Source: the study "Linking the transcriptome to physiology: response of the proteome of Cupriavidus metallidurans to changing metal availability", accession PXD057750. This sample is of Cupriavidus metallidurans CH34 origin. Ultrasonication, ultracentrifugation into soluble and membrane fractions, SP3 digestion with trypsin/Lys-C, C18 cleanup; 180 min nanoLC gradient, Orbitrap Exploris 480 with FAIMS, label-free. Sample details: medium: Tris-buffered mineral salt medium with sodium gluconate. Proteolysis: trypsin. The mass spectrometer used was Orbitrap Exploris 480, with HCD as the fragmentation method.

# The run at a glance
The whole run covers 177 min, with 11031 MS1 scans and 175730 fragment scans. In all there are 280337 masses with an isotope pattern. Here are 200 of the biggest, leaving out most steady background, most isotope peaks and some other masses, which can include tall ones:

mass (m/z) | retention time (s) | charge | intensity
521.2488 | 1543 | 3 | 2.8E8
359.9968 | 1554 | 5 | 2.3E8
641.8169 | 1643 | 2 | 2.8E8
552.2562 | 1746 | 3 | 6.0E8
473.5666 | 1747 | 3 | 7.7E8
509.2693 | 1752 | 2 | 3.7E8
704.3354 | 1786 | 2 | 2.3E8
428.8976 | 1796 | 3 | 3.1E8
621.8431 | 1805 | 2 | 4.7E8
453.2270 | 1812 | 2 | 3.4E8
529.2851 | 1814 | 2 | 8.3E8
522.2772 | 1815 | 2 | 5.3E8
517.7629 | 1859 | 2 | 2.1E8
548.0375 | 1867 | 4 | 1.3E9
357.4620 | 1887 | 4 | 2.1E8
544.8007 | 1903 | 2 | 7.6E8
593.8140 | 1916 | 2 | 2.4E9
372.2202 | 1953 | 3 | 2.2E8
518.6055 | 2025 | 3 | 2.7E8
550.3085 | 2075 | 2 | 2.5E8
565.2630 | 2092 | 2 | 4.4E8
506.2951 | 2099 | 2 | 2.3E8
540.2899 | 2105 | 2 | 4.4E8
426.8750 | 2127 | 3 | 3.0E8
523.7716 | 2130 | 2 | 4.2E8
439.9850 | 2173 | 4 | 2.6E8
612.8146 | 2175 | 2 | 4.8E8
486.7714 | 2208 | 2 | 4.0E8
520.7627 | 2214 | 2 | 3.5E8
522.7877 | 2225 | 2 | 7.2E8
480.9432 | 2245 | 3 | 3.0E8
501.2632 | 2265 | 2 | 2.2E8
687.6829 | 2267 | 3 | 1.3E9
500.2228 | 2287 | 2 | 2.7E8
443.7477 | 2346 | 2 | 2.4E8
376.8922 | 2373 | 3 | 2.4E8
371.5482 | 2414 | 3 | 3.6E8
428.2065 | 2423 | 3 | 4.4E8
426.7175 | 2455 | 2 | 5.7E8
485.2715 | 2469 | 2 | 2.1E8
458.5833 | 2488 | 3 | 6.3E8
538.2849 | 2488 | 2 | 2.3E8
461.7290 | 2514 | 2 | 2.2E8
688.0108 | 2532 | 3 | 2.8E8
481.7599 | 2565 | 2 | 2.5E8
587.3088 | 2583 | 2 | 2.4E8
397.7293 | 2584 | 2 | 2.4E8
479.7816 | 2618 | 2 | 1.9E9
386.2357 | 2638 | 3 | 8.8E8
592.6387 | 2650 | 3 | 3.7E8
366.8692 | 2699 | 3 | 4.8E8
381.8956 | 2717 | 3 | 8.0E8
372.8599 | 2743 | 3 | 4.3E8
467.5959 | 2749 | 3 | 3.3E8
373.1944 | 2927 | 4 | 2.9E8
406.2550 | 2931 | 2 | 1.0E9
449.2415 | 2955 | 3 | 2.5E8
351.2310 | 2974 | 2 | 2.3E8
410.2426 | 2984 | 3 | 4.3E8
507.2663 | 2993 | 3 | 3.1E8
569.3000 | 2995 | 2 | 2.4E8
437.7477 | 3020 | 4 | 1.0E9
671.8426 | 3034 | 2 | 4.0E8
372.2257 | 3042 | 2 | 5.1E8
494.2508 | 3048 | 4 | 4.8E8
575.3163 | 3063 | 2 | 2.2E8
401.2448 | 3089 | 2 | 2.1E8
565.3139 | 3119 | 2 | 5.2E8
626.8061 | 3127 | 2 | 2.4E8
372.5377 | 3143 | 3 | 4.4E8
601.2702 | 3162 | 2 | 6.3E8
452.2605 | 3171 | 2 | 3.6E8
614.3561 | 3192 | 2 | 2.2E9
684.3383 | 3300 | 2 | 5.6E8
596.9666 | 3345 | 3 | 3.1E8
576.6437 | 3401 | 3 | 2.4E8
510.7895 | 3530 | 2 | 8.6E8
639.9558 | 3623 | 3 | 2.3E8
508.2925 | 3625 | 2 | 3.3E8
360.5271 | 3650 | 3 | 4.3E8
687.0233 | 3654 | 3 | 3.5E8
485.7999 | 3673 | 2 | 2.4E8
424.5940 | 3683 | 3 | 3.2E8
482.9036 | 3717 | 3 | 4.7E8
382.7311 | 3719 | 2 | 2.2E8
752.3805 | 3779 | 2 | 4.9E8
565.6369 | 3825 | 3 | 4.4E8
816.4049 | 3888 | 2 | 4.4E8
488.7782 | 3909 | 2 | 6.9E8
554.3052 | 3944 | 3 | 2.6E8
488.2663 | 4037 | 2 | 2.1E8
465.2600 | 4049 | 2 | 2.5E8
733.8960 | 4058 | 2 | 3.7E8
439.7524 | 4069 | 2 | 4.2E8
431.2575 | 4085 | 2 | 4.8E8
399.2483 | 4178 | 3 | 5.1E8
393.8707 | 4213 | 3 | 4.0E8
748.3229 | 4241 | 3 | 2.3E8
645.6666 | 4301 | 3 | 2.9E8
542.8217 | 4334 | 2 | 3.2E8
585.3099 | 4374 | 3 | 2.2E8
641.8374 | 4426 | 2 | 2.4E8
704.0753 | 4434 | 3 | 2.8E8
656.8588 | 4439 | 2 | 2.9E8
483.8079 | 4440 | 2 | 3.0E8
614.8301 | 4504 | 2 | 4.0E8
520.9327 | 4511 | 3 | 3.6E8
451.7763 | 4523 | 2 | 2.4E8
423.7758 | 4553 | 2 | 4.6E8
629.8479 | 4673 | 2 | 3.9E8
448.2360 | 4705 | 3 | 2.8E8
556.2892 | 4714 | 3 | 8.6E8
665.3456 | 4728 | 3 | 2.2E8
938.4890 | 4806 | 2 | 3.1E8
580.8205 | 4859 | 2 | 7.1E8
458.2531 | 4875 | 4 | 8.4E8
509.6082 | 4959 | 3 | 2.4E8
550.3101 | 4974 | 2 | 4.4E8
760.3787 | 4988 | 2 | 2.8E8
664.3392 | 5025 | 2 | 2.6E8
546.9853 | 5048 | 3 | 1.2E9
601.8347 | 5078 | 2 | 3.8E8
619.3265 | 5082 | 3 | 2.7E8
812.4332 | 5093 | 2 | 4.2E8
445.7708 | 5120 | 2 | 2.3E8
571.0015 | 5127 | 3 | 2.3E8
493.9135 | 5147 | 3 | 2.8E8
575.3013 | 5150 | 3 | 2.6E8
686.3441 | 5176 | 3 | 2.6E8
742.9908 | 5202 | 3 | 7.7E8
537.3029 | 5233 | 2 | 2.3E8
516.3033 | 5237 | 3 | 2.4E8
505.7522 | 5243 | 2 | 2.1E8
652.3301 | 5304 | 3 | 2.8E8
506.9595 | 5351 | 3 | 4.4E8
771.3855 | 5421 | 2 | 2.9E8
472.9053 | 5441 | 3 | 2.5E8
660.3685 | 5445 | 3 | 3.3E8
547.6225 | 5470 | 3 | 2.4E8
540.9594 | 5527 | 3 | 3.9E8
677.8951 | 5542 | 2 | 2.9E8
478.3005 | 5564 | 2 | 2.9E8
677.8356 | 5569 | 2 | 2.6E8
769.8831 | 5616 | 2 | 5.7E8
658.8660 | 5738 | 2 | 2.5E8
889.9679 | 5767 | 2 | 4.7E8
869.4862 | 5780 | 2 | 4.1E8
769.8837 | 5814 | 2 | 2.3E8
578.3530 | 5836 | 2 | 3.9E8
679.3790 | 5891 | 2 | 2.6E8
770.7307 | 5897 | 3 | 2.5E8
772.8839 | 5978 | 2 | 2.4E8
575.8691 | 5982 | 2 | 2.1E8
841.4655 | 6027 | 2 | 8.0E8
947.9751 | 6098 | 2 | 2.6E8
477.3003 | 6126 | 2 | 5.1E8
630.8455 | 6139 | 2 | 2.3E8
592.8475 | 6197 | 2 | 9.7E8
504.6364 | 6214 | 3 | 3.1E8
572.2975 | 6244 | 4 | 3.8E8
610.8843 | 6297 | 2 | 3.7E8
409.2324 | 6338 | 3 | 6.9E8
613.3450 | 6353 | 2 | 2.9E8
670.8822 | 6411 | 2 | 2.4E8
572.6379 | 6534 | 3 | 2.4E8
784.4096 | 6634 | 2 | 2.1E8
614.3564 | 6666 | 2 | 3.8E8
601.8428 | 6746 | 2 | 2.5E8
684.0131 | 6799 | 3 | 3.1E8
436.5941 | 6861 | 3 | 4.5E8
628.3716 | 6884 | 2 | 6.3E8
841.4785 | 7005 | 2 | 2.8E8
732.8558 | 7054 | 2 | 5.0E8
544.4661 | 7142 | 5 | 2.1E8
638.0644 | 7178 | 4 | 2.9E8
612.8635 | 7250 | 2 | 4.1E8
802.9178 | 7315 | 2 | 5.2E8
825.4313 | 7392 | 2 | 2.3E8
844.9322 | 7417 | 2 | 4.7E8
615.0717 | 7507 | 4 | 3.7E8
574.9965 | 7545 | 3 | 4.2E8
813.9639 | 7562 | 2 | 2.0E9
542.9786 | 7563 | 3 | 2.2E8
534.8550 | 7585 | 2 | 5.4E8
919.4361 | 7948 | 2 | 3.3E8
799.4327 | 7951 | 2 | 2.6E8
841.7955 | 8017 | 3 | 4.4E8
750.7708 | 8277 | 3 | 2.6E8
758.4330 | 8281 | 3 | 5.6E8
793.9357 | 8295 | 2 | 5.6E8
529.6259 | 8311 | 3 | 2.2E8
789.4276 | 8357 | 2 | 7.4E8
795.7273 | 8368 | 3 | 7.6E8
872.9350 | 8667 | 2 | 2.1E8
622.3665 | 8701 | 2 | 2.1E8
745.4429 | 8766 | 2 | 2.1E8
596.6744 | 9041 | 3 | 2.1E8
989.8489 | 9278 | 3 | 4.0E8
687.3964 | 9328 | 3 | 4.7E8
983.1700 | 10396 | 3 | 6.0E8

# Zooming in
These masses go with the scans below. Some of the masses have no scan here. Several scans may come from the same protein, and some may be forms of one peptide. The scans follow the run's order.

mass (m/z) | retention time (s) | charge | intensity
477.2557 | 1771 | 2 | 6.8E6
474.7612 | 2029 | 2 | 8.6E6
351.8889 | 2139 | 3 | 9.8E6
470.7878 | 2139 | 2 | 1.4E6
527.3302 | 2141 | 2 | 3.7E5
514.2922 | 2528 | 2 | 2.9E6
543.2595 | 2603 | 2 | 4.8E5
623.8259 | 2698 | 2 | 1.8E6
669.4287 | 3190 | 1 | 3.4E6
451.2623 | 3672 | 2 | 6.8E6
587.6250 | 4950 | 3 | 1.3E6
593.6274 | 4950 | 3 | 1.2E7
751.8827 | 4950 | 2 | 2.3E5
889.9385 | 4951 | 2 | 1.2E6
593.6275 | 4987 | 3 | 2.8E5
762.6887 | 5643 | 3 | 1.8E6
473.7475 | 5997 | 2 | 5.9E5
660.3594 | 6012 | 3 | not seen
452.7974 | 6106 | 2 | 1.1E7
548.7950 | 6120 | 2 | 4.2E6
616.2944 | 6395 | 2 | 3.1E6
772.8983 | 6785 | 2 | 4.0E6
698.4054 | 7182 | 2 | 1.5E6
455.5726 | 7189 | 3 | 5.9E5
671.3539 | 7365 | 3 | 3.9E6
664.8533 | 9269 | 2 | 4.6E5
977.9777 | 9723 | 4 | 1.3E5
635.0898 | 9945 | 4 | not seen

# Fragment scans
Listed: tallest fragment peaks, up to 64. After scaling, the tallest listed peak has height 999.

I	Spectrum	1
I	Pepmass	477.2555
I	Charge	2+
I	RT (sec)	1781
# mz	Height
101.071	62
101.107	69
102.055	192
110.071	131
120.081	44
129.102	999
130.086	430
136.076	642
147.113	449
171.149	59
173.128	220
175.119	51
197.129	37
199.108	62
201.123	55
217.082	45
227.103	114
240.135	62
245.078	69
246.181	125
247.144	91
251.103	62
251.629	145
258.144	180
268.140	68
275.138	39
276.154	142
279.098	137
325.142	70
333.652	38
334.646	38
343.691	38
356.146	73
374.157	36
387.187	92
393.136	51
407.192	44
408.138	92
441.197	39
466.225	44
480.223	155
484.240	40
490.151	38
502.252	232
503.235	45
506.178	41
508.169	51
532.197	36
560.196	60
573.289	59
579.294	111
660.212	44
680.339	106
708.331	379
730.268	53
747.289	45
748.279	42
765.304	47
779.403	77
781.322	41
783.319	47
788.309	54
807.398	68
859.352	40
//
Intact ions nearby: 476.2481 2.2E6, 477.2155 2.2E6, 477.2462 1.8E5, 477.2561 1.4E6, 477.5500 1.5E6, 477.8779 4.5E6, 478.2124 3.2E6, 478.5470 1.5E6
Labelled peaks:
147.113 → y1 +K
246.181 → y2 +V
343.691 → y6²⁺
268.140 → b2 +[Gln->pyro-Glu]-QR
480.223 → b4 +PD
579.294 → b5 +V
708.331 → b6 +E
807.398 → b7 +V
129.102 → y1-H2O
130.086 → y1-NH3
680.339 → a6
779.403 → a7
441.197 → int(PDVE)
101.071 → imm(Q)
101.107 → imm(K)
102.055 → imm(E)
Proposed peptides:
1. [Gln->pyro-Glu]-QRPDVEVK [almost certain]

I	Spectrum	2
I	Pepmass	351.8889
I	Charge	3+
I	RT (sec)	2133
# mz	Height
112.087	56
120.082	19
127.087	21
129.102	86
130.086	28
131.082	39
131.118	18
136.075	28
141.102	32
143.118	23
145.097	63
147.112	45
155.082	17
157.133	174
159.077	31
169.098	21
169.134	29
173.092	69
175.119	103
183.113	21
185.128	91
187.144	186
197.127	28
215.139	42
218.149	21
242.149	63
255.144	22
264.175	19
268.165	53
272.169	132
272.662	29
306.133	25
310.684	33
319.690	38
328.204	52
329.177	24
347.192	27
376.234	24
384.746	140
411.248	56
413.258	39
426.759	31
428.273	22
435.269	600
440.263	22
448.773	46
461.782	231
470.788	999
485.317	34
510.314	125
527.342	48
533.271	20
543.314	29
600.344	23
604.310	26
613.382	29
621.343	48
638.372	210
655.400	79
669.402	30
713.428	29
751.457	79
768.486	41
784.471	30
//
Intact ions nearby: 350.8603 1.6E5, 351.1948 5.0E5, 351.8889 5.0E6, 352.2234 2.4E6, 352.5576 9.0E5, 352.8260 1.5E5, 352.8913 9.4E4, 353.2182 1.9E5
Labelled peaks:
175.119 → y1 +R
272.169 → y2 +P
428.273 → y3 +R
527.342 → y4 +V
264.175 → y4²⁺
655.400 → y5 +Q
328.204 → y5²⁺
768.486 → y6 +L
384.746 → y6²⁺
435.269 → y7²⁺ +T
470.788 → y8²⁺ +A
185.128 → b2 +IA
255.144 → y2-NH3
411.248 → y3-NH3
510.314 → y4-NH3
638.372 → y5-NH3
319.690 → y5-NH3²⁺
751.457 → y6-NH3
376.234 → y6-NH3²⁺
426.759 → y7-NH3²⁺
461.782 → y8-H2O²⁺
268.165 → b3-H2O
157.133 → a2
145.097 → int(AT-CO)
155.082 → int(AT-H2O)
173.092 → int(AT)
187.144 → int(TL-CO)
197.127 → int(TL-H2O)
215.139 → int(TL)
242.149 → int(LQ)
112.087 → imm(R-NH3)
Proposed peptides:
1. IATLQVRPR [almost certain]

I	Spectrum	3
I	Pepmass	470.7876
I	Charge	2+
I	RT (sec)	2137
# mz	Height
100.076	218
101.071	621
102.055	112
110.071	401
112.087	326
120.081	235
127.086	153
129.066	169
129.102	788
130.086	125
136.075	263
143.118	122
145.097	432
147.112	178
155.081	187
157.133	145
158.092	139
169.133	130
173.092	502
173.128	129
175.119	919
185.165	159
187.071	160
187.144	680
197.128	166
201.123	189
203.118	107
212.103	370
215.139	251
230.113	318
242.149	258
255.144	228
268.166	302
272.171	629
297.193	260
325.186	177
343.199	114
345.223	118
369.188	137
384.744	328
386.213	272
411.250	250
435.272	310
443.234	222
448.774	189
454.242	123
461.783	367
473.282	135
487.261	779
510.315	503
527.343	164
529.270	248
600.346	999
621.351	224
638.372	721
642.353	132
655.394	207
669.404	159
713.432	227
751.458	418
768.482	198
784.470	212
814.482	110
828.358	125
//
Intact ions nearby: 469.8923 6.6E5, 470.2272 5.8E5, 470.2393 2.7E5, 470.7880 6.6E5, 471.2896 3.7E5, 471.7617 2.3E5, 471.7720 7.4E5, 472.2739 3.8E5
Against scan 2, the neutral mass is about 113.08 Da lighter. The two peak together, so the shorter may have broken off the longer in the ion source. The peaks in common include scan 2's y1, y2, y4, y5, y6, y6²⁺ and y7²⁺.
Labelled peaks:
175.119 → y1 +R
272.171 → y2 +P
527.343 → y4 +VR
655.394 → y5 +Q
768.482 → y6 +L
384.744 → y6²⁺
435.272 → y7²⁺ +T
173.092 → b2 +AT
669.404 → b6
158.092 → y1-NH3
255.144 → y2-NH3
510.315 → y4-NH3
638.372 → y5-NH3
751.458 → y6-NH3
155.081 → b2-H2O
268.166 → b3-H2O
145.097 → a2
461.783 → prec-H2O²⁺
325.186 → int(TLQ-H2O)
343.199 → int(TLQ)
101.071 → imm(Q)
112.087 → imm(R-NH3)
Proposed peptides:
1. ATLQVRPR [almost certain]

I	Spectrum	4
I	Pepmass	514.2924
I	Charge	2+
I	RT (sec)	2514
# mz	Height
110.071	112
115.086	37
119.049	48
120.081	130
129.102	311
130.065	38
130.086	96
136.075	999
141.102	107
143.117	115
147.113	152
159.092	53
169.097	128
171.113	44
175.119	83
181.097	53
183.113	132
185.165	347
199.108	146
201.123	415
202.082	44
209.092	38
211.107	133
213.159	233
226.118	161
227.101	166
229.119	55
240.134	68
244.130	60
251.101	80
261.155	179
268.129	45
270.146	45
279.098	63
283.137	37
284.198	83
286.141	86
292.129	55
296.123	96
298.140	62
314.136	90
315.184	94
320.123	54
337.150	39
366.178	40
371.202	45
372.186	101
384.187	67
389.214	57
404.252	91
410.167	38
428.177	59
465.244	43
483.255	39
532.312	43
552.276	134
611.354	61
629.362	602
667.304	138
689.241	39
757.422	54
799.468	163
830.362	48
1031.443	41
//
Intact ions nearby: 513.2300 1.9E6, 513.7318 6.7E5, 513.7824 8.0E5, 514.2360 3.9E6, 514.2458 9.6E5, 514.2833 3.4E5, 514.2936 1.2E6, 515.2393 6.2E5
Labelled peaks:
147.113 → y1 +K
404.252 → y4 +GTV
532.312 → y5 +Q
629.362 → y6 +P
315.184 → y6²⁺
799.468 → y8 +GL
229.119 → b2 +EV
286.141 → b3 +G
129.102 → y1-H2O
130.086 → y1-NH3
611.354 → y6-H2O
211.107 → b2-H2O
268.129 → b3-H2O
201.123 → a2
384.187 → int(PQGT)
483.255 → int(PQGTV)
Proposed peptides:
1. EVGLPQGTVK [almost certain]

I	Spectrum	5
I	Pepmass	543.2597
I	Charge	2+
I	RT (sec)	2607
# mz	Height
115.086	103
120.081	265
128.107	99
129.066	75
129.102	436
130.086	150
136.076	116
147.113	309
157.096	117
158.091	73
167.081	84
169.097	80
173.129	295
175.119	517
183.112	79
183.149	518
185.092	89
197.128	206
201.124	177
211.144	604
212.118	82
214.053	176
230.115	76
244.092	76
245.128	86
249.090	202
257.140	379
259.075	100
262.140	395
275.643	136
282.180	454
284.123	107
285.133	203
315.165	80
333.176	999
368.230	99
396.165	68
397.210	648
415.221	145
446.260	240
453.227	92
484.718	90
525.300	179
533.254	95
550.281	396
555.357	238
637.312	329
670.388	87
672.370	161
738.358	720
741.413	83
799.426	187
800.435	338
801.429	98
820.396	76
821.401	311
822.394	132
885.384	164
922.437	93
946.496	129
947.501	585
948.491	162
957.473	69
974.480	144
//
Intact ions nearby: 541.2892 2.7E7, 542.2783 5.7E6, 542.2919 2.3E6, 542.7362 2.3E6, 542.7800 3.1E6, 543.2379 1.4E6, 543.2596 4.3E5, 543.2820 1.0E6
Labelled peaks:
175.119 → y1 +R
453.227 → y3 +FM
550.281 → y4 +P
275.643 → y4²⁺
637.312 → y5 +S
738.358 → y6 +T
201.124 → b2 +VT
158.091 → y1-NH3
533.254 → y4-NH3
821.401 → y7-CH4SO
484.718 → y8-H2O²⁺
183.112 → b2-H2O
173.129 → a2
120.081 → imm(F)
Proposed peptides:
1. VTM[Oxidation]TSPFMR [almost certain]

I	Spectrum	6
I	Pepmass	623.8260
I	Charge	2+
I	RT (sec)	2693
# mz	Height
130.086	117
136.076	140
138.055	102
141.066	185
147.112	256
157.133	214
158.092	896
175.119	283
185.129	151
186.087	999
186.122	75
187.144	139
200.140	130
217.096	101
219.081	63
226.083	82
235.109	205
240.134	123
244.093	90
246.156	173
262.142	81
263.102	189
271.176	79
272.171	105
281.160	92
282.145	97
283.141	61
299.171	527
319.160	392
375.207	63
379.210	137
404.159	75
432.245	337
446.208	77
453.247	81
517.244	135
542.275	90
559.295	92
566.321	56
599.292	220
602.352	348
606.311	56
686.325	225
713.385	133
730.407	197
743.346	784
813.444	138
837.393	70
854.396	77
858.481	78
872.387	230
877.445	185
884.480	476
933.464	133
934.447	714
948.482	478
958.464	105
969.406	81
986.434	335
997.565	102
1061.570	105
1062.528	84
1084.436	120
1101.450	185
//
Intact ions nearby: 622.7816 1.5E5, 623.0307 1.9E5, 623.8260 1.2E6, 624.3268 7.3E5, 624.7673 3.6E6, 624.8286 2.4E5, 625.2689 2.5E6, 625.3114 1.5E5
Labelled peaks:
147.112 → y1 +K
262.142 → y2 +D
319.160 → y3 +G
432.245 → y4 +I
602.352 → y6 +GI
730.407 → y7 +Q
877.445 → y8 +M[Oxidation]
948.482 → y9 +A
1061.570 → y10 +I
186.087 → b2 +NA
299.171 → b3 +I
517.244 → b5 +AM[Oxidation]
130.086 → y1-NH3
713.385 → y7-NH3
813.444 → y8-CH4SO
884.480 → y9-CH4SO
997.565 → y10-CH4SO
281.160 → b3-H2O
282.145 → b3-NH3
453.247 → b5-CH4SO
158.092 → a2
271.176 → a3
157.133 → int(AI-CO)
185.129 → int(AI)
219.081 → int(AM[Oxidation])
404.159 → int(AM[Oxidation]QG)
446.208 → int(M[Oxidation]QGI)
Proposed peptides:
1. NAIAM[Oxidation]QGIIGDK [almost certain]
Likely co-fragmented peptide: FDNEGSGYGFR, charge 2, m/z 624.77; its peaks: y1 175.119, b2 263.102, y3 379.210, y4 542.275, y5 599.292, y6 686.325, y7 743.346, y8 872.387, y9 986.434

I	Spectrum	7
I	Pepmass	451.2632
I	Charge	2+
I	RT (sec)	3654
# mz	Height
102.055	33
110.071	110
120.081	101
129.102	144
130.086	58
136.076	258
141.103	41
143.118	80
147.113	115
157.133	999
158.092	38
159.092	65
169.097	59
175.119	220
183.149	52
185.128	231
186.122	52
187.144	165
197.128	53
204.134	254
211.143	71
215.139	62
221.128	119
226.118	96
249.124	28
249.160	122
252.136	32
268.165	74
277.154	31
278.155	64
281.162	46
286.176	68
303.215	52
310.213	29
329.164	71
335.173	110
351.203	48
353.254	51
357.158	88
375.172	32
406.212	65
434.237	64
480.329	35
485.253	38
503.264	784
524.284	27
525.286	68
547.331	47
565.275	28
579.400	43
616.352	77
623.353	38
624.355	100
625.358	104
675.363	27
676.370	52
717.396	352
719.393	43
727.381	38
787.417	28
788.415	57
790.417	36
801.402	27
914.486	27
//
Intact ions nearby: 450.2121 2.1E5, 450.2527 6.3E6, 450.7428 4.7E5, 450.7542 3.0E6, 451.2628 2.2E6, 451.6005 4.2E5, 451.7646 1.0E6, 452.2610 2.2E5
Labelled peaks:
147.113 → y1 +K
278.155 → y2 +M
335.173 → y3 +G
406.212 → y4 +A
503.264 → y5 +P
252.136 → y5²⁺
616.352 → y6 +L
717.396 → y7 +T
185.128 → b2 +AI
286.176 → b3 +T
129.102 → y1-H2O
130.086 → y1-NH3
268.165 → b3-H2O
157.133 → a2
141.103 → int(PA-CO)
169.097 → int(PA)
183.149 → int(LP-CO)
187.144 → int(IT-CO)
197.128 → int(IT-H2O)
211.143 → int(LP)
215.139 → int(IT)
226.118 → int(PAG)
357.158 → int(PAGM)
Proposed peptides:
1. AITLPAGMK [almost certain]

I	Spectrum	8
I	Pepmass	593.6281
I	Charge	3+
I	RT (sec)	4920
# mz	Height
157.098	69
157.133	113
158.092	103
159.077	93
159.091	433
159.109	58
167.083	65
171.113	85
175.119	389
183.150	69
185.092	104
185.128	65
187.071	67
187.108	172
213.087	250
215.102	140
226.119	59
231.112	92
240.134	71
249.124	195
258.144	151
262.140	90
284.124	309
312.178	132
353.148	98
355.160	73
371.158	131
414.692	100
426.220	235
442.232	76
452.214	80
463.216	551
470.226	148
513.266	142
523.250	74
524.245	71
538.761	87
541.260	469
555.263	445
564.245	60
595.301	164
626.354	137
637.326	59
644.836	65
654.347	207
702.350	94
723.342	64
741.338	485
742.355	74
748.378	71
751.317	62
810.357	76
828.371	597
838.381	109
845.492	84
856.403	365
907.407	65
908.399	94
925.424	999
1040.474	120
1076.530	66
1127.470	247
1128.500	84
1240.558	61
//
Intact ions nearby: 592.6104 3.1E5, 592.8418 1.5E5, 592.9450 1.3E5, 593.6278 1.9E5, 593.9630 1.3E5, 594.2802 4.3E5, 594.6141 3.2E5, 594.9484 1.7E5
Labelled peaks:
262.140 → y2 +DK
538.761 → y9²⁺
595.301 → y10²⁺ +L
644.836 → y11²⁺ +V
702.350 → y12²⁺ +D
249.124 → a2
Proposed peptides:
1. EFVDVLGDRPNQFDK [highly likely]

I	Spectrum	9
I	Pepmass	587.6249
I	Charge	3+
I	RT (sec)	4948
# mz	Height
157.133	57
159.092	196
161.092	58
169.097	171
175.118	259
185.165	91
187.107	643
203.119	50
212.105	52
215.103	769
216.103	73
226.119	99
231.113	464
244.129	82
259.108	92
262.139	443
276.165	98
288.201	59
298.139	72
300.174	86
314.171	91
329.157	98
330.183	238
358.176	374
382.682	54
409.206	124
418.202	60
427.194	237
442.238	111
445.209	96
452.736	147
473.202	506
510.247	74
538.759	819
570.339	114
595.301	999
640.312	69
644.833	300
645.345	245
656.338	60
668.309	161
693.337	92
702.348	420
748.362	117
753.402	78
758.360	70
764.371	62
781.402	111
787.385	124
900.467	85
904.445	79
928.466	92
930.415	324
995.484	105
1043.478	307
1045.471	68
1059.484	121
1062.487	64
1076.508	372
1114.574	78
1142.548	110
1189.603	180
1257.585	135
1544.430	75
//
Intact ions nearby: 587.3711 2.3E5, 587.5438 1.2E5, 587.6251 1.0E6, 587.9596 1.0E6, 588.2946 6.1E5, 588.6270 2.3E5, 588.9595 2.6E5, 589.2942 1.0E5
Relative to scan 8, the neutral mass is about 18.01 Da lighter. Recurring here: scan 8's y2, y9²⁺, y10²⁺, y11²⁺ and y12²⁺.
Labelled peaks:
262.139 → y2 +DK
409.206 → y3 +F
748.362 → y6 +PNQ
452.736 → y7²⁺ +R
510.247 → y8²⁺ +D
1076.508 → y9 +G
538.759 → y9²⁺
1189.603 → y10 +L
595.301 → y10²⁺
644.833 → y11²⁺ +V
702.348 → y12²⁺ +D
259.108 → b2 +[Glu->pyro-Glu]-EF
358.176 → b3 +V
473.202 → b4 +D
244.129 → y2-H2O
1059.484 → y9-NH3
693.337 → y12-H2O²⁺
995.484 → b9-H2O
231.113 → a2
330.183 → a3
445.209 → a4
187.107 → int(VD-CO)
212.105 → int(PN)
215.103 → int(VD)
314.171 → int(VDV)
329.157 → int(GDR)
442.238 → int(LGDR)
Proposed peptides:
1. [Glu->pyro-Glu]-EFVDVLGDRPNQFDK [more likely than not]

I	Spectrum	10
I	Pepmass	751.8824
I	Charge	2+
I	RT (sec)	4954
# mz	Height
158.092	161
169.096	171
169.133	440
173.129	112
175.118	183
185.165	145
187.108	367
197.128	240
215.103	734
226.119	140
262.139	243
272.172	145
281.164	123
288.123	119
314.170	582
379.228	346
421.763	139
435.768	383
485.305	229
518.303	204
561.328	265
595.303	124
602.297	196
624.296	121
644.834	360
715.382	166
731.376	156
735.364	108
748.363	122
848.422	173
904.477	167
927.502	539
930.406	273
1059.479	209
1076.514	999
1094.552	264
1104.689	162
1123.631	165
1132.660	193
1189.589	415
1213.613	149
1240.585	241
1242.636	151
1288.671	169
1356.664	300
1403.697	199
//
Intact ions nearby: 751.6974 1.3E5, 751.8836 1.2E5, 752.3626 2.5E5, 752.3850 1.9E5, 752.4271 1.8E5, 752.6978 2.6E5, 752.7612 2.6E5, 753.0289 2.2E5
Against scan 8, the neutral mass is about 276.11 Da lighter. The two peak together, so the shorter may have broken off the longer in the ion source. Shared peaks include scan 8's y2, y10²⁺ and y11²⁺.
Labelled peaks:
262.139 → y2 +DK
748.363 → y6
904.477 → y7 +R
1076.514 → y9 +GD
1189.589 → y10 +L
595.303 → y10²⁺
1288.671 → y11 +V
644.834 → y11²⁺
1403.697 → y12 +D
215.103 → b2 +VD
314.170 → b3 +V
1094.552 → b10
1356.664 → b12 +FD
1059.479 → y9-NH3
187.108 → a2
Proposed peptides:
1. VDVLGDRPNQFDK [almost certain]

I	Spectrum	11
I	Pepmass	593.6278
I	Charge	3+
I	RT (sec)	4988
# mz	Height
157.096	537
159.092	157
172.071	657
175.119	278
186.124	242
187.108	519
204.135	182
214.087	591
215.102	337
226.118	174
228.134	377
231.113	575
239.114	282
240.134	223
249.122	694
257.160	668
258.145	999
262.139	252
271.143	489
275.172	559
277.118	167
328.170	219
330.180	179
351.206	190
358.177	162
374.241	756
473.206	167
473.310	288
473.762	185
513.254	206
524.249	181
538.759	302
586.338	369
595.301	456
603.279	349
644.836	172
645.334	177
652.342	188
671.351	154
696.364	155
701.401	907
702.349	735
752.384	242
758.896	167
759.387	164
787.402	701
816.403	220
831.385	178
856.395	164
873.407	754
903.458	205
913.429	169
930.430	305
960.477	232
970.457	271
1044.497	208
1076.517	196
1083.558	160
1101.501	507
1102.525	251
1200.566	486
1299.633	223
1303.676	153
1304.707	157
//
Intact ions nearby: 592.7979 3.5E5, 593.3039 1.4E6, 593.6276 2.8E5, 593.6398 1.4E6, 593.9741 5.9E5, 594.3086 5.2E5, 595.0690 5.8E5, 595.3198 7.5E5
The same precursor as scan 8. Recurring here: that scan's y2, y9²⁺, y10²⁺, y11²⁺ and y12²⁺.
Labelled peaks:
262.139 → y2 +DK
1076.517 → y9
538.759 → y9²⁺
595.301 → y10²⁺ +L
644.836 → y11²⁺ +V
702.349 → y12²⁺ +D
277.118 → b2 +EF
358.177 → b3-H2O
473.206 → b4-H2O
249.122 → a2
645.334 → y11²⁺+i
Proposed peptides:
1. EFVDVLGDRPNQFDK [highly likely]

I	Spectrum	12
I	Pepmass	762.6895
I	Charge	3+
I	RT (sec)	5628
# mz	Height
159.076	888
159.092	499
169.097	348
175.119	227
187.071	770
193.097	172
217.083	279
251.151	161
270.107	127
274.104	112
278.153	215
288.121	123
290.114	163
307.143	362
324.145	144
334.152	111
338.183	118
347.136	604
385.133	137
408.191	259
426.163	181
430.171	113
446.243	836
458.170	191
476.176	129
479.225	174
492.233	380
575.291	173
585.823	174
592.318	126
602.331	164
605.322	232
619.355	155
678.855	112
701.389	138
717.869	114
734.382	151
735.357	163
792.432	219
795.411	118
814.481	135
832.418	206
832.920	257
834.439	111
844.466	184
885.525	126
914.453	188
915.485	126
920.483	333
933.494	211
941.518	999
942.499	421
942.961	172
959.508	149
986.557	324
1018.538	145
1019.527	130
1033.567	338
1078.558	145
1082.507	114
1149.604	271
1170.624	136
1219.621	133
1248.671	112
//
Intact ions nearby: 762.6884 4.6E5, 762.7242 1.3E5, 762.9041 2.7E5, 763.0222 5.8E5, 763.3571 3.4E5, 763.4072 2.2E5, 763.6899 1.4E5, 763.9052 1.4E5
Labelled peaks:
278.153 → y2 +MK
446.243 → y4 +PA
575.291 → y5 +E
844.466 → y8 +GLV
941.518 → y9 +P
1078.558 → y10 +H
1149.604 → y11 +A
1248.671 → y12 +V
717.869 → y13²⁺ +W
832.418 → y16²⁺ +DGG
187.071 → b2 +DA
288.121 → b3 +T
270.107 → b3-H2O
385.133 → b4-H2O
159.076 → a2
274.104 → int(TDG)
159.092 → imm(W)
832.920 → y16²⁺+i
Proposed peptides:
1. DATDGYDGGWVAHPGLVEPAMK [almost certain]

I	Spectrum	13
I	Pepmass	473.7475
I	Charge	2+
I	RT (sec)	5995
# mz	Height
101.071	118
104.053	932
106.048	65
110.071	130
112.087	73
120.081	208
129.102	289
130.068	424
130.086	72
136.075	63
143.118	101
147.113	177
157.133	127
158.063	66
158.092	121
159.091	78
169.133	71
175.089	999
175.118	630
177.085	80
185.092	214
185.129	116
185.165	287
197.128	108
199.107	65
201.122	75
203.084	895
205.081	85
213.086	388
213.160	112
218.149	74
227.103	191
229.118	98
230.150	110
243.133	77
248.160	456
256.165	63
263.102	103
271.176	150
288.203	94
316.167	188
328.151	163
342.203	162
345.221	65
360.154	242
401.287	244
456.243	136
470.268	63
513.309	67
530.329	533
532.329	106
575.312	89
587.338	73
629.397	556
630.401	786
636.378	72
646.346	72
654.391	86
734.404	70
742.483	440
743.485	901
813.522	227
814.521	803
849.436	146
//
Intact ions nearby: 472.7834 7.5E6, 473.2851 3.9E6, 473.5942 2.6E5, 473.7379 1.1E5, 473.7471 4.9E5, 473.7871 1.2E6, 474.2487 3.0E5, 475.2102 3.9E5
Labelled peaks:
147.113 → y1 +K
248.160 → y2 +T
587.338 → y5 +LPE
734.404 → y6 +F
849.436 → y7 +D
213.086 → b2 +PD
360.154 → b3 +F
129.102 → y1-H2O
130.086 → y1-NH3
230.150 → y2-H2O
456.243 → y4-H2O
229.118 → y4-NH3²⁺
185.092 → a2
120.081 → imm(F)
Proposed peptides:
1. PDFLPETK [almost certain]

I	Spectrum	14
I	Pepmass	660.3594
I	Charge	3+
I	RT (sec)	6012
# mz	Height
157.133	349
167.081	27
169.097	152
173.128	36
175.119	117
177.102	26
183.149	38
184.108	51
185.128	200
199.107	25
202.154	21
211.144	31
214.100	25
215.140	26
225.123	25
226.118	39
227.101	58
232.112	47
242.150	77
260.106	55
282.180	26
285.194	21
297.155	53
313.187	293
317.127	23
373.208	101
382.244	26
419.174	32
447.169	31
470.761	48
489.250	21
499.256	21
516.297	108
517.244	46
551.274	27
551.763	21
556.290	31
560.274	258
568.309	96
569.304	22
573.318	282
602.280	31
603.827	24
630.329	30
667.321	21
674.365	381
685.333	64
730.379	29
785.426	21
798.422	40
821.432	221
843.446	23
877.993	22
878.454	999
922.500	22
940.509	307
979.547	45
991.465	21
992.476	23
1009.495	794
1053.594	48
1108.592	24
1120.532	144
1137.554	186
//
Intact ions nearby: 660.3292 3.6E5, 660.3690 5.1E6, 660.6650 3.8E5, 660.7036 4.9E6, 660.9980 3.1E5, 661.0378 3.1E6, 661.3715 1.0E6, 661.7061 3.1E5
Labelled peaks:
373.208 → y3 +PEK
602.280 → y5 +ND
730.379 → y6 +K
843.446 → y7 +I
940.509 → y8 +P
470.761 → y8²⁺
1053.594 → y9 +I
785.426 → y15²⁺
226.118 → b3 +GAP
297.155 → b4 +A
922.500 → y8-H2O
Proposed peptides:
1. GAPAIGGMSALIPIKNDPEK [highly likely]
Likely co-fragmented peptide: ALQMGFTGPMLR, charge 2, m/z 661.34; its peaks: y1 175.119, b2 185.128, b3 313.187, y4 516.297, y5 573.318, y6 674.365, y7 821.432, y8 878.454, y9 1009.495, y10 1137.554

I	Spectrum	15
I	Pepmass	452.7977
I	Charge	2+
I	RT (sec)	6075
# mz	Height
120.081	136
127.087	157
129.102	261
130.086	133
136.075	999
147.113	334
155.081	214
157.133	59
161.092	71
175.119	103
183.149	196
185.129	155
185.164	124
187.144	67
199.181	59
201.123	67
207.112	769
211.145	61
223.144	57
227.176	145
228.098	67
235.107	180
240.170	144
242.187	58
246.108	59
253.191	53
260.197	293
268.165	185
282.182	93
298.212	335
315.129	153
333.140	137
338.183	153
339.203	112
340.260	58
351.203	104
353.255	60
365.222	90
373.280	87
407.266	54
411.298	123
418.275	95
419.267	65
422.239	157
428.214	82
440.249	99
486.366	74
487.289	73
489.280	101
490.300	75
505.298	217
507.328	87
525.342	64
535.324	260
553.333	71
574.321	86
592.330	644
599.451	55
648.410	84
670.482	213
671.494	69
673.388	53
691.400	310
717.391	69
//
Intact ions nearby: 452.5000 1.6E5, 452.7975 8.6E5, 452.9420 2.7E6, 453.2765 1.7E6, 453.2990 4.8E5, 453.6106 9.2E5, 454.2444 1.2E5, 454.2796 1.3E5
Labelled peaks:
147.113 → y1 +K
260.197 → y2 +L
373.280 → y3 +L
486.366 → y4 +L
599.451 → y5 +L
670.482 → y6 +A
235.107 → b2 +AY
129.102 → y1-H2O
130.086 → y1-NH3
242.187 → y2-H2O
207.112 → a2
298.212 → int(ALL)
340.260 → int(LLL)
411.298 → int(ALLL)
136.075 → imm(Y)
Proposed peptides:
1. AYALLLLK [almost certain]

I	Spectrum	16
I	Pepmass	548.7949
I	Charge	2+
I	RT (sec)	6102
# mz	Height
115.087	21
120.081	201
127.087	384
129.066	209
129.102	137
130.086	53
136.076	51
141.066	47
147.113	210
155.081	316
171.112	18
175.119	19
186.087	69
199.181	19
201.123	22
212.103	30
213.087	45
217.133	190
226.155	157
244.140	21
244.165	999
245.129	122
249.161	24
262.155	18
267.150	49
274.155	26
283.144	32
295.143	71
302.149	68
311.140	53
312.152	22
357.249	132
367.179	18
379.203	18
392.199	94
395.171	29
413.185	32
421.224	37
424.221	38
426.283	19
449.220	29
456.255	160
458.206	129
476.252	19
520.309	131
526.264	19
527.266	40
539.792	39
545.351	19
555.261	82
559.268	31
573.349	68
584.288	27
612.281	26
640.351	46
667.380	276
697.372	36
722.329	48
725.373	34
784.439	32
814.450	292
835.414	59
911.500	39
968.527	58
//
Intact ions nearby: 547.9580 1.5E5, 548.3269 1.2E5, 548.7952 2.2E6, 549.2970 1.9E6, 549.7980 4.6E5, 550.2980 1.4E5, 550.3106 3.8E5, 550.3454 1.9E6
Labelled peaks:
147.113 → y1 +K
244.165 → y2 +P
357.249 → y3 +L
520.309 → y4 +Y
667.380 → y5 +F
814.450 → y6 +F
911.500 → y7 +P
456.255 → y7²⁺
968.527 → y8 +G
129.066 → b2 +GA
186.087 → b3 +G
283.144 → b4 +P
129.102 → y1-H2O
130.086 → y1-NH3
226.155 → y2-H2O
476.252 → y8-NH3²⁺
559.268 → b6-H2O
722.329 → b7-H2O
835.414 → b8-H2O
539.792 → prec-H2O²⁺
127.087 → int(GP-CO)
155.081 → int(GP)
217.133 → int(PF-CO)
245.129 → int(PF)
267.150 → int(FF-CO)
295.143 → int(FF)
302.149 → int(GPF)
311.140 → int(FY)
392.199 → int(PFF)
424.221 → int(FYL)
449.220 → int(GPFF)
458.206 → int(FFY)
555.261 → int(PFFY)
120.081 → imm(F)
136.076 → imm(Y)
Proposed peptides:
1. GAGPFFYLPK [almost certain]

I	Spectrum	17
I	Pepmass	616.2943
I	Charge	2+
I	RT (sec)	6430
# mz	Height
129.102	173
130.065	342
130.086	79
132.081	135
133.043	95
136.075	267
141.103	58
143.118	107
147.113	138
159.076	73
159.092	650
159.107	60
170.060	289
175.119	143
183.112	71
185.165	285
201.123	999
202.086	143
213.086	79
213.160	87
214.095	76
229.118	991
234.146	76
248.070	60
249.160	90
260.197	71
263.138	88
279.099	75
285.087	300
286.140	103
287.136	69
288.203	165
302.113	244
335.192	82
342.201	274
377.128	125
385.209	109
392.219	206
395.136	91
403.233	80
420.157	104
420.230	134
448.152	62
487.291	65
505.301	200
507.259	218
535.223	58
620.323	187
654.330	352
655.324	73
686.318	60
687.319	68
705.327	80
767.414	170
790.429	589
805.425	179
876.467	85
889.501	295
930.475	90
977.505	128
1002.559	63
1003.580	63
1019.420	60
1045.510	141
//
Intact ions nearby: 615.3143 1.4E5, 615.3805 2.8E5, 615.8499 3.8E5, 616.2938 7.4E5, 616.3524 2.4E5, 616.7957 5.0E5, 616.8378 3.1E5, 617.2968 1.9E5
Labelled peaks:
147.113 → y1 +K
260.197 → y2 +I
420.230 → y3 +C[Carbamidomethyl]
507.259 → y4 +S
654.330 → y5 +F
767.414 → y6 +I
930.475 → y7 +Y
1045.510 → y8 +D
302.113 → b2 +WD
129.102 → y1-H2O
130.086 → y1-NH3
377.128 → int(FSC[Carbamidomethyl]-H2O)
395.136 → int(FSC[Carbamidomethyl])
133.043 → imm(C(cam))
136.075 → imm(Y)
159.092 → imm(W)
Proposed peptides:
1. WDYIFSC[Carbamidomethyl]IK [almost certain]
Likely co-fragmented peptide: DLLVGLDIGTSK, charge 2, m/z 615.85; its peaks: b2 229.118, y2 234.146, y3 335.192, b3 342.201, y5 505.301, y6 620.323, y8 790.429, y9 889.501

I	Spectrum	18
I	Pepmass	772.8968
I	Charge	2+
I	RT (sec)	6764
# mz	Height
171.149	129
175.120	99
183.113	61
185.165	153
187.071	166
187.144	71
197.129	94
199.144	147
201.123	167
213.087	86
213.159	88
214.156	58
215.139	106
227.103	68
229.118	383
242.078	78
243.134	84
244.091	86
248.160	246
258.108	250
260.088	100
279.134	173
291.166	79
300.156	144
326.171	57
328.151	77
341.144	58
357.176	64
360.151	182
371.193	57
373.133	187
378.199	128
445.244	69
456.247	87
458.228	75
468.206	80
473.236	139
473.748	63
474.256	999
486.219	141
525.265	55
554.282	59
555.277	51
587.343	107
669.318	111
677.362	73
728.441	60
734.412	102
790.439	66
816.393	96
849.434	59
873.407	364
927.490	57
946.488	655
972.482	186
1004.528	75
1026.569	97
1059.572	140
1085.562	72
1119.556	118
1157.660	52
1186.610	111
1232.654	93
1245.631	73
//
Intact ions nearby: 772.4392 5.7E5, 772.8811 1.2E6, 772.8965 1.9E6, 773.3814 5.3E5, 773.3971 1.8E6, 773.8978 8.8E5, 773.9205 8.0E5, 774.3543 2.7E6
Relative to scan 13, this peptide measures about 598.30 Da heavier. Shared peaks include scan 13's y2, y5, y6 and y7.
Labelled peaks:
248.160 → y2 +TK
474.256 → y4 +PE
587.343 → y5 +L
734.412 → y6 +F
849.434 → y7 +D
946.488 → y8 +P
473.748 → y8²⁺
1059.572 → y9 +L
1245.631 → y11 +GE
229.118 → b2 +LD
300.156 → b3 +A
357.176 → b4 +G
486.219 → b5 +E
456.247 → y4-H2O
468.206 → b5-H2O
201.123 → a2
458.228 → a5
187.071 → int(DA)
213.087 → int(PD)
215.139 → int(EL-CO)
227.103 → int(PE)
243.134 → int(EL)
244.091 → int(DAG)
258.108 → int(AGE)
326.171 → int(LPD)
328.151 → int(PET)
371.193 → int(AGEL)
373.133 → int(DAGE)
473.236 → int(LPDF)
Proposed peptides:
1. LDAGELPDFLPETK [almost certain]
Likely co-fragmented peptide: GDSVTLVGFGSFSSGK, charge 2, m/z 772.88; its peaks: b3 260.088, y3 291.166, y4 378.199, y5 525.265, y7 669.318, y8 816.393, y9 873.407, y10 972.482, y11 1085.562, y12 1186.610

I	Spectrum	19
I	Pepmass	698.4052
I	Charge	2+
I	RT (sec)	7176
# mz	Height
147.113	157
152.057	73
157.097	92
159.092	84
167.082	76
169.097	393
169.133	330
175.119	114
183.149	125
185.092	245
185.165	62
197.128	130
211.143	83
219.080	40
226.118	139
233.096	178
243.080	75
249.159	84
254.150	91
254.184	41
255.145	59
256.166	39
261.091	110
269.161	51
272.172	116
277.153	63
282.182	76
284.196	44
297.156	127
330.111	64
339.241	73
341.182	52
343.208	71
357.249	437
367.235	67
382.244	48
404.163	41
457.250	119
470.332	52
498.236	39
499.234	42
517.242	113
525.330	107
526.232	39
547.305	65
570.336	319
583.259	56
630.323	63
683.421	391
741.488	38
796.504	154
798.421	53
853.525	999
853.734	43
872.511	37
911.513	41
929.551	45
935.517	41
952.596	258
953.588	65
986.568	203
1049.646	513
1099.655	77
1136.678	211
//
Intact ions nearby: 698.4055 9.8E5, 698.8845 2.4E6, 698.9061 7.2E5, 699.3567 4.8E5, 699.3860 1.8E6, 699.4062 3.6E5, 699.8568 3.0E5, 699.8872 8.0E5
Relative to scan 14, this peptide measures about 583.26 Da lighter. Shared peaks include that scan's b3 and b4. Moved by the same mass: scan 14's y6 to 147.113 (y1 here), y8 to 357.249 (y3 here), y9 to 470.332 (y4 here).
Labelled peaks:
147.113 → y1 +K
357.249 → y3 +PI
470.332 → y4 +I
741.488 → y7 +SAL
929.551 → y9 +GM
986.568 → y10 +G
1099.655 → y11 +I
226.118 → b3 +GAP
297.156 → b4 +A
339.241 → y3-H2O
269.161 → a4
Proposed peptides:
1. GAPAIGGMSALIPIK [almost certain]

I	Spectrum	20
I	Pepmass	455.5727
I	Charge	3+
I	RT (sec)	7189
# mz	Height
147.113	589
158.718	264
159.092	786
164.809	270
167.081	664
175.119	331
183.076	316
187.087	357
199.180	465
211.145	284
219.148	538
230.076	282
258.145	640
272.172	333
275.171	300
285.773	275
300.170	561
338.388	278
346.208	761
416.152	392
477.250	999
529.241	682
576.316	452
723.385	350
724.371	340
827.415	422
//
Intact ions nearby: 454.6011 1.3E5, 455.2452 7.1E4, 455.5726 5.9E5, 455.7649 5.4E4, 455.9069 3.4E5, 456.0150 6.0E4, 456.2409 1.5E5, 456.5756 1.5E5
Labelled peaks:
147.113 → y1 +K
275.171 → y2 +Q
346.208 → y3 +A
477.250 → y4 +M
576.316 → y5 +V
723.385 → y6 +F
300.170 → b2 +LW
529.241 → b4 +ND
258.145 → y2-NH3
272.172 → a2
230.076 → int(ND)
159.092 → imm(W)
Proposed peptides:
1. LWNDIFVMAQK [almost certain]

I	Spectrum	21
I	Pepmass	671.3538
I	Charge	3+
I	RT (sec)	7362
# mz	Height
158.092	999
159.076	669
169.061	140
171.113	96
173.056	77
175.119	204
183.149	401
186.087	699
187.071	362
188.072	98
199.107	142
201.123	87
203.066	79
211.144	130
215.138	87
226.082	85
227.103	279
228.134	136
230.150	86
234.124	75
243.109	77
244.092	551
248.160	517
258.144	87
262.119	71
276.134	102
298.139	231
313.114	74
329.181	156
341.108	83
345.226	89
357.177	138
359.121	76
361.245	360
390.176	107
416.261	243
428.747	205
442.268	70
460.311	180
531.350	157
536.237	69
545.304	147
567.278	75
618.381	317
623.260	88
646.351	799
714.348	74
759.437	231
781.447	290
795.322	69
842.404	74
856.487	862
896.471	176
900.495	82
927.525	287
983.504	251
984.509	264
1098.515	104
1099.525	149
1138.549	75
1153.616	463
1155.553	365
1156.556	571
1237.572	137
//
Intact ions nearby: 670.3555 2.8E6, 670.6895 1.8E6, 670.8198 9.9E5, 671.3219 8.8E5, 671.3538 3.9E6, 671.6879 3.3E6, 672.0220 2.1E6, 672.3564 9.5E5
Labelled peaks:
175.119 → y1 +R
345.226 → y3 +GL
416.261 → y4 +A
545.304 → y5 +E
646.351 → y6 +T
759.437 → y7 +I
856.487 → y8 +P
428.747 → y8²⁺
927.525 → y9 +A
1153.616 → y11 +PE
244.092 → b3 +GAD
357.177 → b4 +L
1156.556 → b11
158.092 → y1-NH3
226.082 → b3-H2O
567.278 → b6-NH3
714.348 → b7-NH3
842.404 → b8-NH3
1138.549 → b11-H2O
329.181 → a4
159.076 → int(AD-CO)
171.113 → int(GL)
183.149 → int(PI-CO)
187.071 → int(AD)
199.107 → int(PE-CO)
211.144 → int(PI)
215.138 → int(IT)
227.103 → int(PE)
228.134 → int(LN)
234.124 → int(NF-CO)
262.119 → int(NF)
276.134 → int(FQ)
298.139 → int(PEA)
390.176 → int(NFQ)
Proposed peptides:
1. GADLLNFQPEAPITEAGLR [almost certain]

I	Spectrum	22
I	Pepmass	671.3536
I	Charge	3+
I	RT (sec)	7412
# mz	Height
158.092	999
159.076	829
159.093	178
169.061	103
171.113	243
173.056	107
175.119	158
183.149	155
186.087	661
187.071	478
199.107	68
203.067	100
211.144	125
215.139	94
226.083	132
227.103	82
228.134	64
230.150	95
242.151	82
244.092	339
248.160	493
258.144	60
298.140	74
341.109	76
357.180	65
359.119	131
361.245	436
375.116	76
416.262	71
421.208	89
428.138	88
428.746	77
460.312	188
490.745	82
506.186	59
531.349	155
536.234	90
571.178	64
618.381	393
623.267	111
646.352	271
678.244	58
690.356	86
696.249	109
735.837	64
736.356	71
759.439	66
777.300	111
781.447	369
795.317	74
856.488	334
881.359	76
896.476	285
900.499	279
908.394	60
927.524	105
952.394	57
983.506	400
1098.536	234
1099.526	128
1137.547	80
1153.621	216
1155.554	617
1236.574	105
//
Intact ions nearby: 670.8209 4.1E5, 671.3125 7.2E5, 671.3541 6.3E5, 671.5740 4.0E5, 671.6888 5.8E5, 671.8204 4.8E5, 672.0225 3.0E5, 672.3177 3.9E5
The same precursor as scan 21. The peaks in common include scan 21's y1, y4, y6, y7, y8, y8²⁺, y9 and y11.
Labelled peaks:
175.119 → y1 +R
416.262 → y4 +AGL
646.352 → y6 +TE
759.439 → y7 +I
856.488 → y8 +P
428.746 → y8²⁺
927.524 → y9 +A
1153.621 → y11 +PE
244.092 → b3 +GAD
357.180 → b4 +L
158.092 → y1-NH3
226.083 → b3-H2O
242.151 → int(AGL)
298.140 → int(PEA)
Proposed peptides:
1. GADLLNFQPEAPITEAGLR [almost certain]

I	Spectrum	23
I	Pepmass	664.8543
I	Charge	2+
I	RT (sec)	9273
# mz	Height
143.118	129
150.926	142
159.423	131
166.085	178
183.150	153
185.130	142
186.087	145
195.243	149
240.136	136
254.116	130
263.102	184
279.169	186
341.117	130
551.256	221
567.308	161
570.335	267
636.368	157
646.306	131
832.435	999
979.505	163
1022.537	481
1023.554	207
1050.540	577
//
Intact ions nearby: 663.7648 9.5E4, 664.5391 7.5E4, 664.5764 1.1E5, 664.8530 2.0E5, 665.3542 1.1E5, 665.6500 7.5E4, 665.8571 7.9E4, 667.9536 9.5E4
Labelled peaks:
166.085 → y1 +F
279.169 → y2 +L
570.335 → b6
832.435 → b8 +FD
979.505 → b9 +F
1050.540 → b10 +A
1022.537 → a10
185.130 → int(AL)
263.102 → int(FD)
Proposed peptides:
1. RVSGGIFDFALF [highly likely]

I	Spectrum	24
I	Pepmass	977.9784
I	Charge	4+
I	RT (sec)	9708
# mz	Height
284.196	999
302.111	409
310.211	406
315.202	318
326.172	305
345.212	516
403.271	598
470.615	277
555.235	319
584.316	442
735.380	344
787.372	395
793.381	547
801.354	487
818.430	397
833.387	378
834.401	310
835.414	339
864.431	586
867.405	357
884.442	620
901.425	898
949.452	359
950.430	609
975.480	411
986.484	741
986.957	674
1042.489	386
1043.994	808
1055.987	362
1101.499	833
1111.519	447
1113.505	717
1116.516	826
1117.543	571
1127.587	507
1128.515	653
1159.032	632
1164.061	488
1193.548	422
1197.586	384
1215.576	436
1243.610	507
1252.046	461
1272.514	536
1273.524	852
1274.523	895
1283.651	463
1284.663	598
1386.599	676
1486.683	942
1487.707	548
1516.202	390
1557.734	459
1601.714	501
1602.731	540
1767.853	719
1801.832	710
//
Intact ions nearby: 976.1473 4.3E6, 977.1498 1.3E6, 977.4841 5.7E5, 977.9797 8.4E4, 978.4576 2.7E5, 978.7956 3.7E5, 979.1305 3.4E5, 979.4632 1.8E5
Labelled peaks:
818.430 → y8
1193.548 → y11 +MED
1557.734 → y14 +HNL
1767.853 → y16 +PI
884.442 → y16²⁺
1042.489 → y19²⁺ +GC[Carbamidomethyl]V
1128.515 → y21²⁺ +GN[Deamidated]
1164.061 → y22²⁺ +A
1283.651 → b12
735.380 → b13²⁺ +W
1111.519 → b21-NH3²⁺
1284.663 → b12+i
Proposed peptides:
1. MNINVGIHYLGAWLAGN[Deamidated]GC[Carbamidomethyl]VPIHNLMEDAATAEISR [highly likely]

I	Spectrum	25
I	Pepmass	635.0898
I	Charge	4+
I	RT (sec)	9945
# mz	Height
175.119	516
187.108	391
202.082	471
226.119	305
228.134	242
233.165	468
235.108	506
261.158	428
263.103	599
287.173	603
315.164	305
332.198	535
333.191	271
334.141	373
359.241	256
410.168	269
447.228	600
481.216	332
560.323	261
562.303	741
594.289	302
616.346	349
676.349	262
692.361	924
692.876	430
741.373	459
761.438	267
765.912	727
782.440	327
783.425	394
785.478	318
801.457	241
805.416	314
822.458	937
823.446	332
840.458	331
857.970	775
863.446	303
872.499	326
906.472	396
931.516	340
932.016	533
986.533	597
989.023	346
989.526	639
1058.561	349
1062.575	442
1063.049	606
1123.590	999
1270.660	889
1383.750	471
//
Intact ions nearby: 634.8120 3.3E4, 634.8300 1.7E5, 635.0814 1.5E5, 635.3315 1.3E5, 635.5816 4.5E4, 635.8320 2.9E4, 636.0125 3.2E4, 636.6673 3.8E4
Labelled peaks:
175.119 → y1 +R
359.241 → y3 +IA
616.346 → y5 +EQ
801.457 → y6 +K[Carbamidomethyl]
872.499 → y7 +A
986.533 → y8 +N
1123.590 → y9 +H
562.303 → y9²⁺
1270.660 → y10 +F
1383.750 → y11 +L
765.912 → y12²⁺ +F
822.458 → y13²⁺ +L
857.970 → y14²⁺ +A
931.516 → y15²⁺ +F
989.023 → y16²⁺ +D
1062.575 → y17²⁺ +F
187.108 → b2 +VS
226.119 → b3-H2O
989.526 → b10-H2O
202.082 → int(SGG)
228.134 → int(GGI)
233.165 → int(IF-CO)
235.108 → int(FD-CO)
261.158 → int(IF)
263.103 → int(FD)
332.198 → int(FAL)
334.141 → int(DFA)
447.228 → int(DFAL)
932.016 → y15²⁺+i
Proposed peptides:
1. VSGGIFDFALFLFHNAK[Carbamidomethyl]EQIAR [highly likely]

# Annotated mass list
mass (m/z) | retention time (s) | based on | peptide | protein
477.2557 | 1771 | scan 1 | [Gln->pyro-Glu]-QRPDVEVK | aceB
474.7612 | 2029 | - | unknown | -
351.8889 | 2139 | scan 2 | IATLQVRPR | aceB
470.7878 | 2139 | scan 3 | ATLQVRPR | aceB
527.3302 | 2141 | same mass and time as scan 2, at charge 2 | IATLQVRPR | aceB
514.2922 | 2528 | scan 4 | EVGLPQGTVK | aceB
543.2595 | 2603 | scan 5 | VTM[Oxidation]TSPFMR | aceB
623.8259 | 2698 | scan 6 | NAIAM[Oxidation]QGIIGDK | aceB
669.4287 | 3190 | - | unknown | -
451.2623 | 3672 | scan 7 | AITLPAGMK | aceB
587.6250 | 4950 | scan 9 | [Glu->pyro-Glu]-EFVDVLGDRPNQFDK (uncertain) | aceB, if the peptide is right
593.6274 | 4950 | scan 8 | EFVDVLGDRPNQFDK | aceB
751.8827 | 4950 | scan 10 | VDVLGDRPNQFDK | aceB
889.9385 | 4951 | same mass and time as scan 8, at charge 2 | EFVDVLGDRPNQFDK | aceB
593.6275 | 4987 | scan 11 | EFVDVLGDRPNQFDK | aceB
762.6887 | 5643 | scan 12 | DATDGYDGGWVAHPGLVEPAMK | aceB
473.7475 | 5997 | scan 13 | PDFLPETK | aceB
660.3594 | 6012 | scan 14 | GAPAIGGMSALIPIKNDPEK | aceB
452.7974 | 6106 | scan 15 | AYALLLLK | aceB
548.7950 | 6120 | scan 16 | GAGPFFYLPK | aceB
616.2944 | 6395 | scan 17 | WDYIFSC[Carbamidomethyl]IK | aceB
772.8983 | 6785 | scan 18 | LDAGELPDFLPETK | aceB
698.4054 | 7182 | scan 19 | GAPAIGGMSALIPIK | aceB
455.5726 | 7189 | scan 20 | LWNDIFVMAQK | aceB
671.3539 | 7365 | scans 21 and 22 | GADLLNFQPEAPITEAGLR | aceB
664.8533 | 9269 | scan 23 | RVSGGIFDFALF | aceB
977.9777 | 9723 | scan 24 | MNINVGIHYLGAWLAGN[Deamidated]GC[Carbamidomethyl]VPIHNLMEDAATAEISR | aceB
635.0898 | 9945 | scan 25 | VSGGIFDFALFLFHNAK[Carbamidomethyl]EQIAR | aceB

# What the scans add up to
- Scans 1, 2, 3, 4, 5, 6, 7, 8, 10, 11, 12, 13, 14, 15, 16, 17, 18, 19, 20, 21, 22, 23, 24 and 25: 22 peptides of Malate synthase (aceB, Q1LNK3). These scans cover residues 2-10, 56-69, 157-165, 180-212, 221-241, 274-282, 298-314, 320-351 and 354-453 of its 527 residues. Scan 9 may belong here too.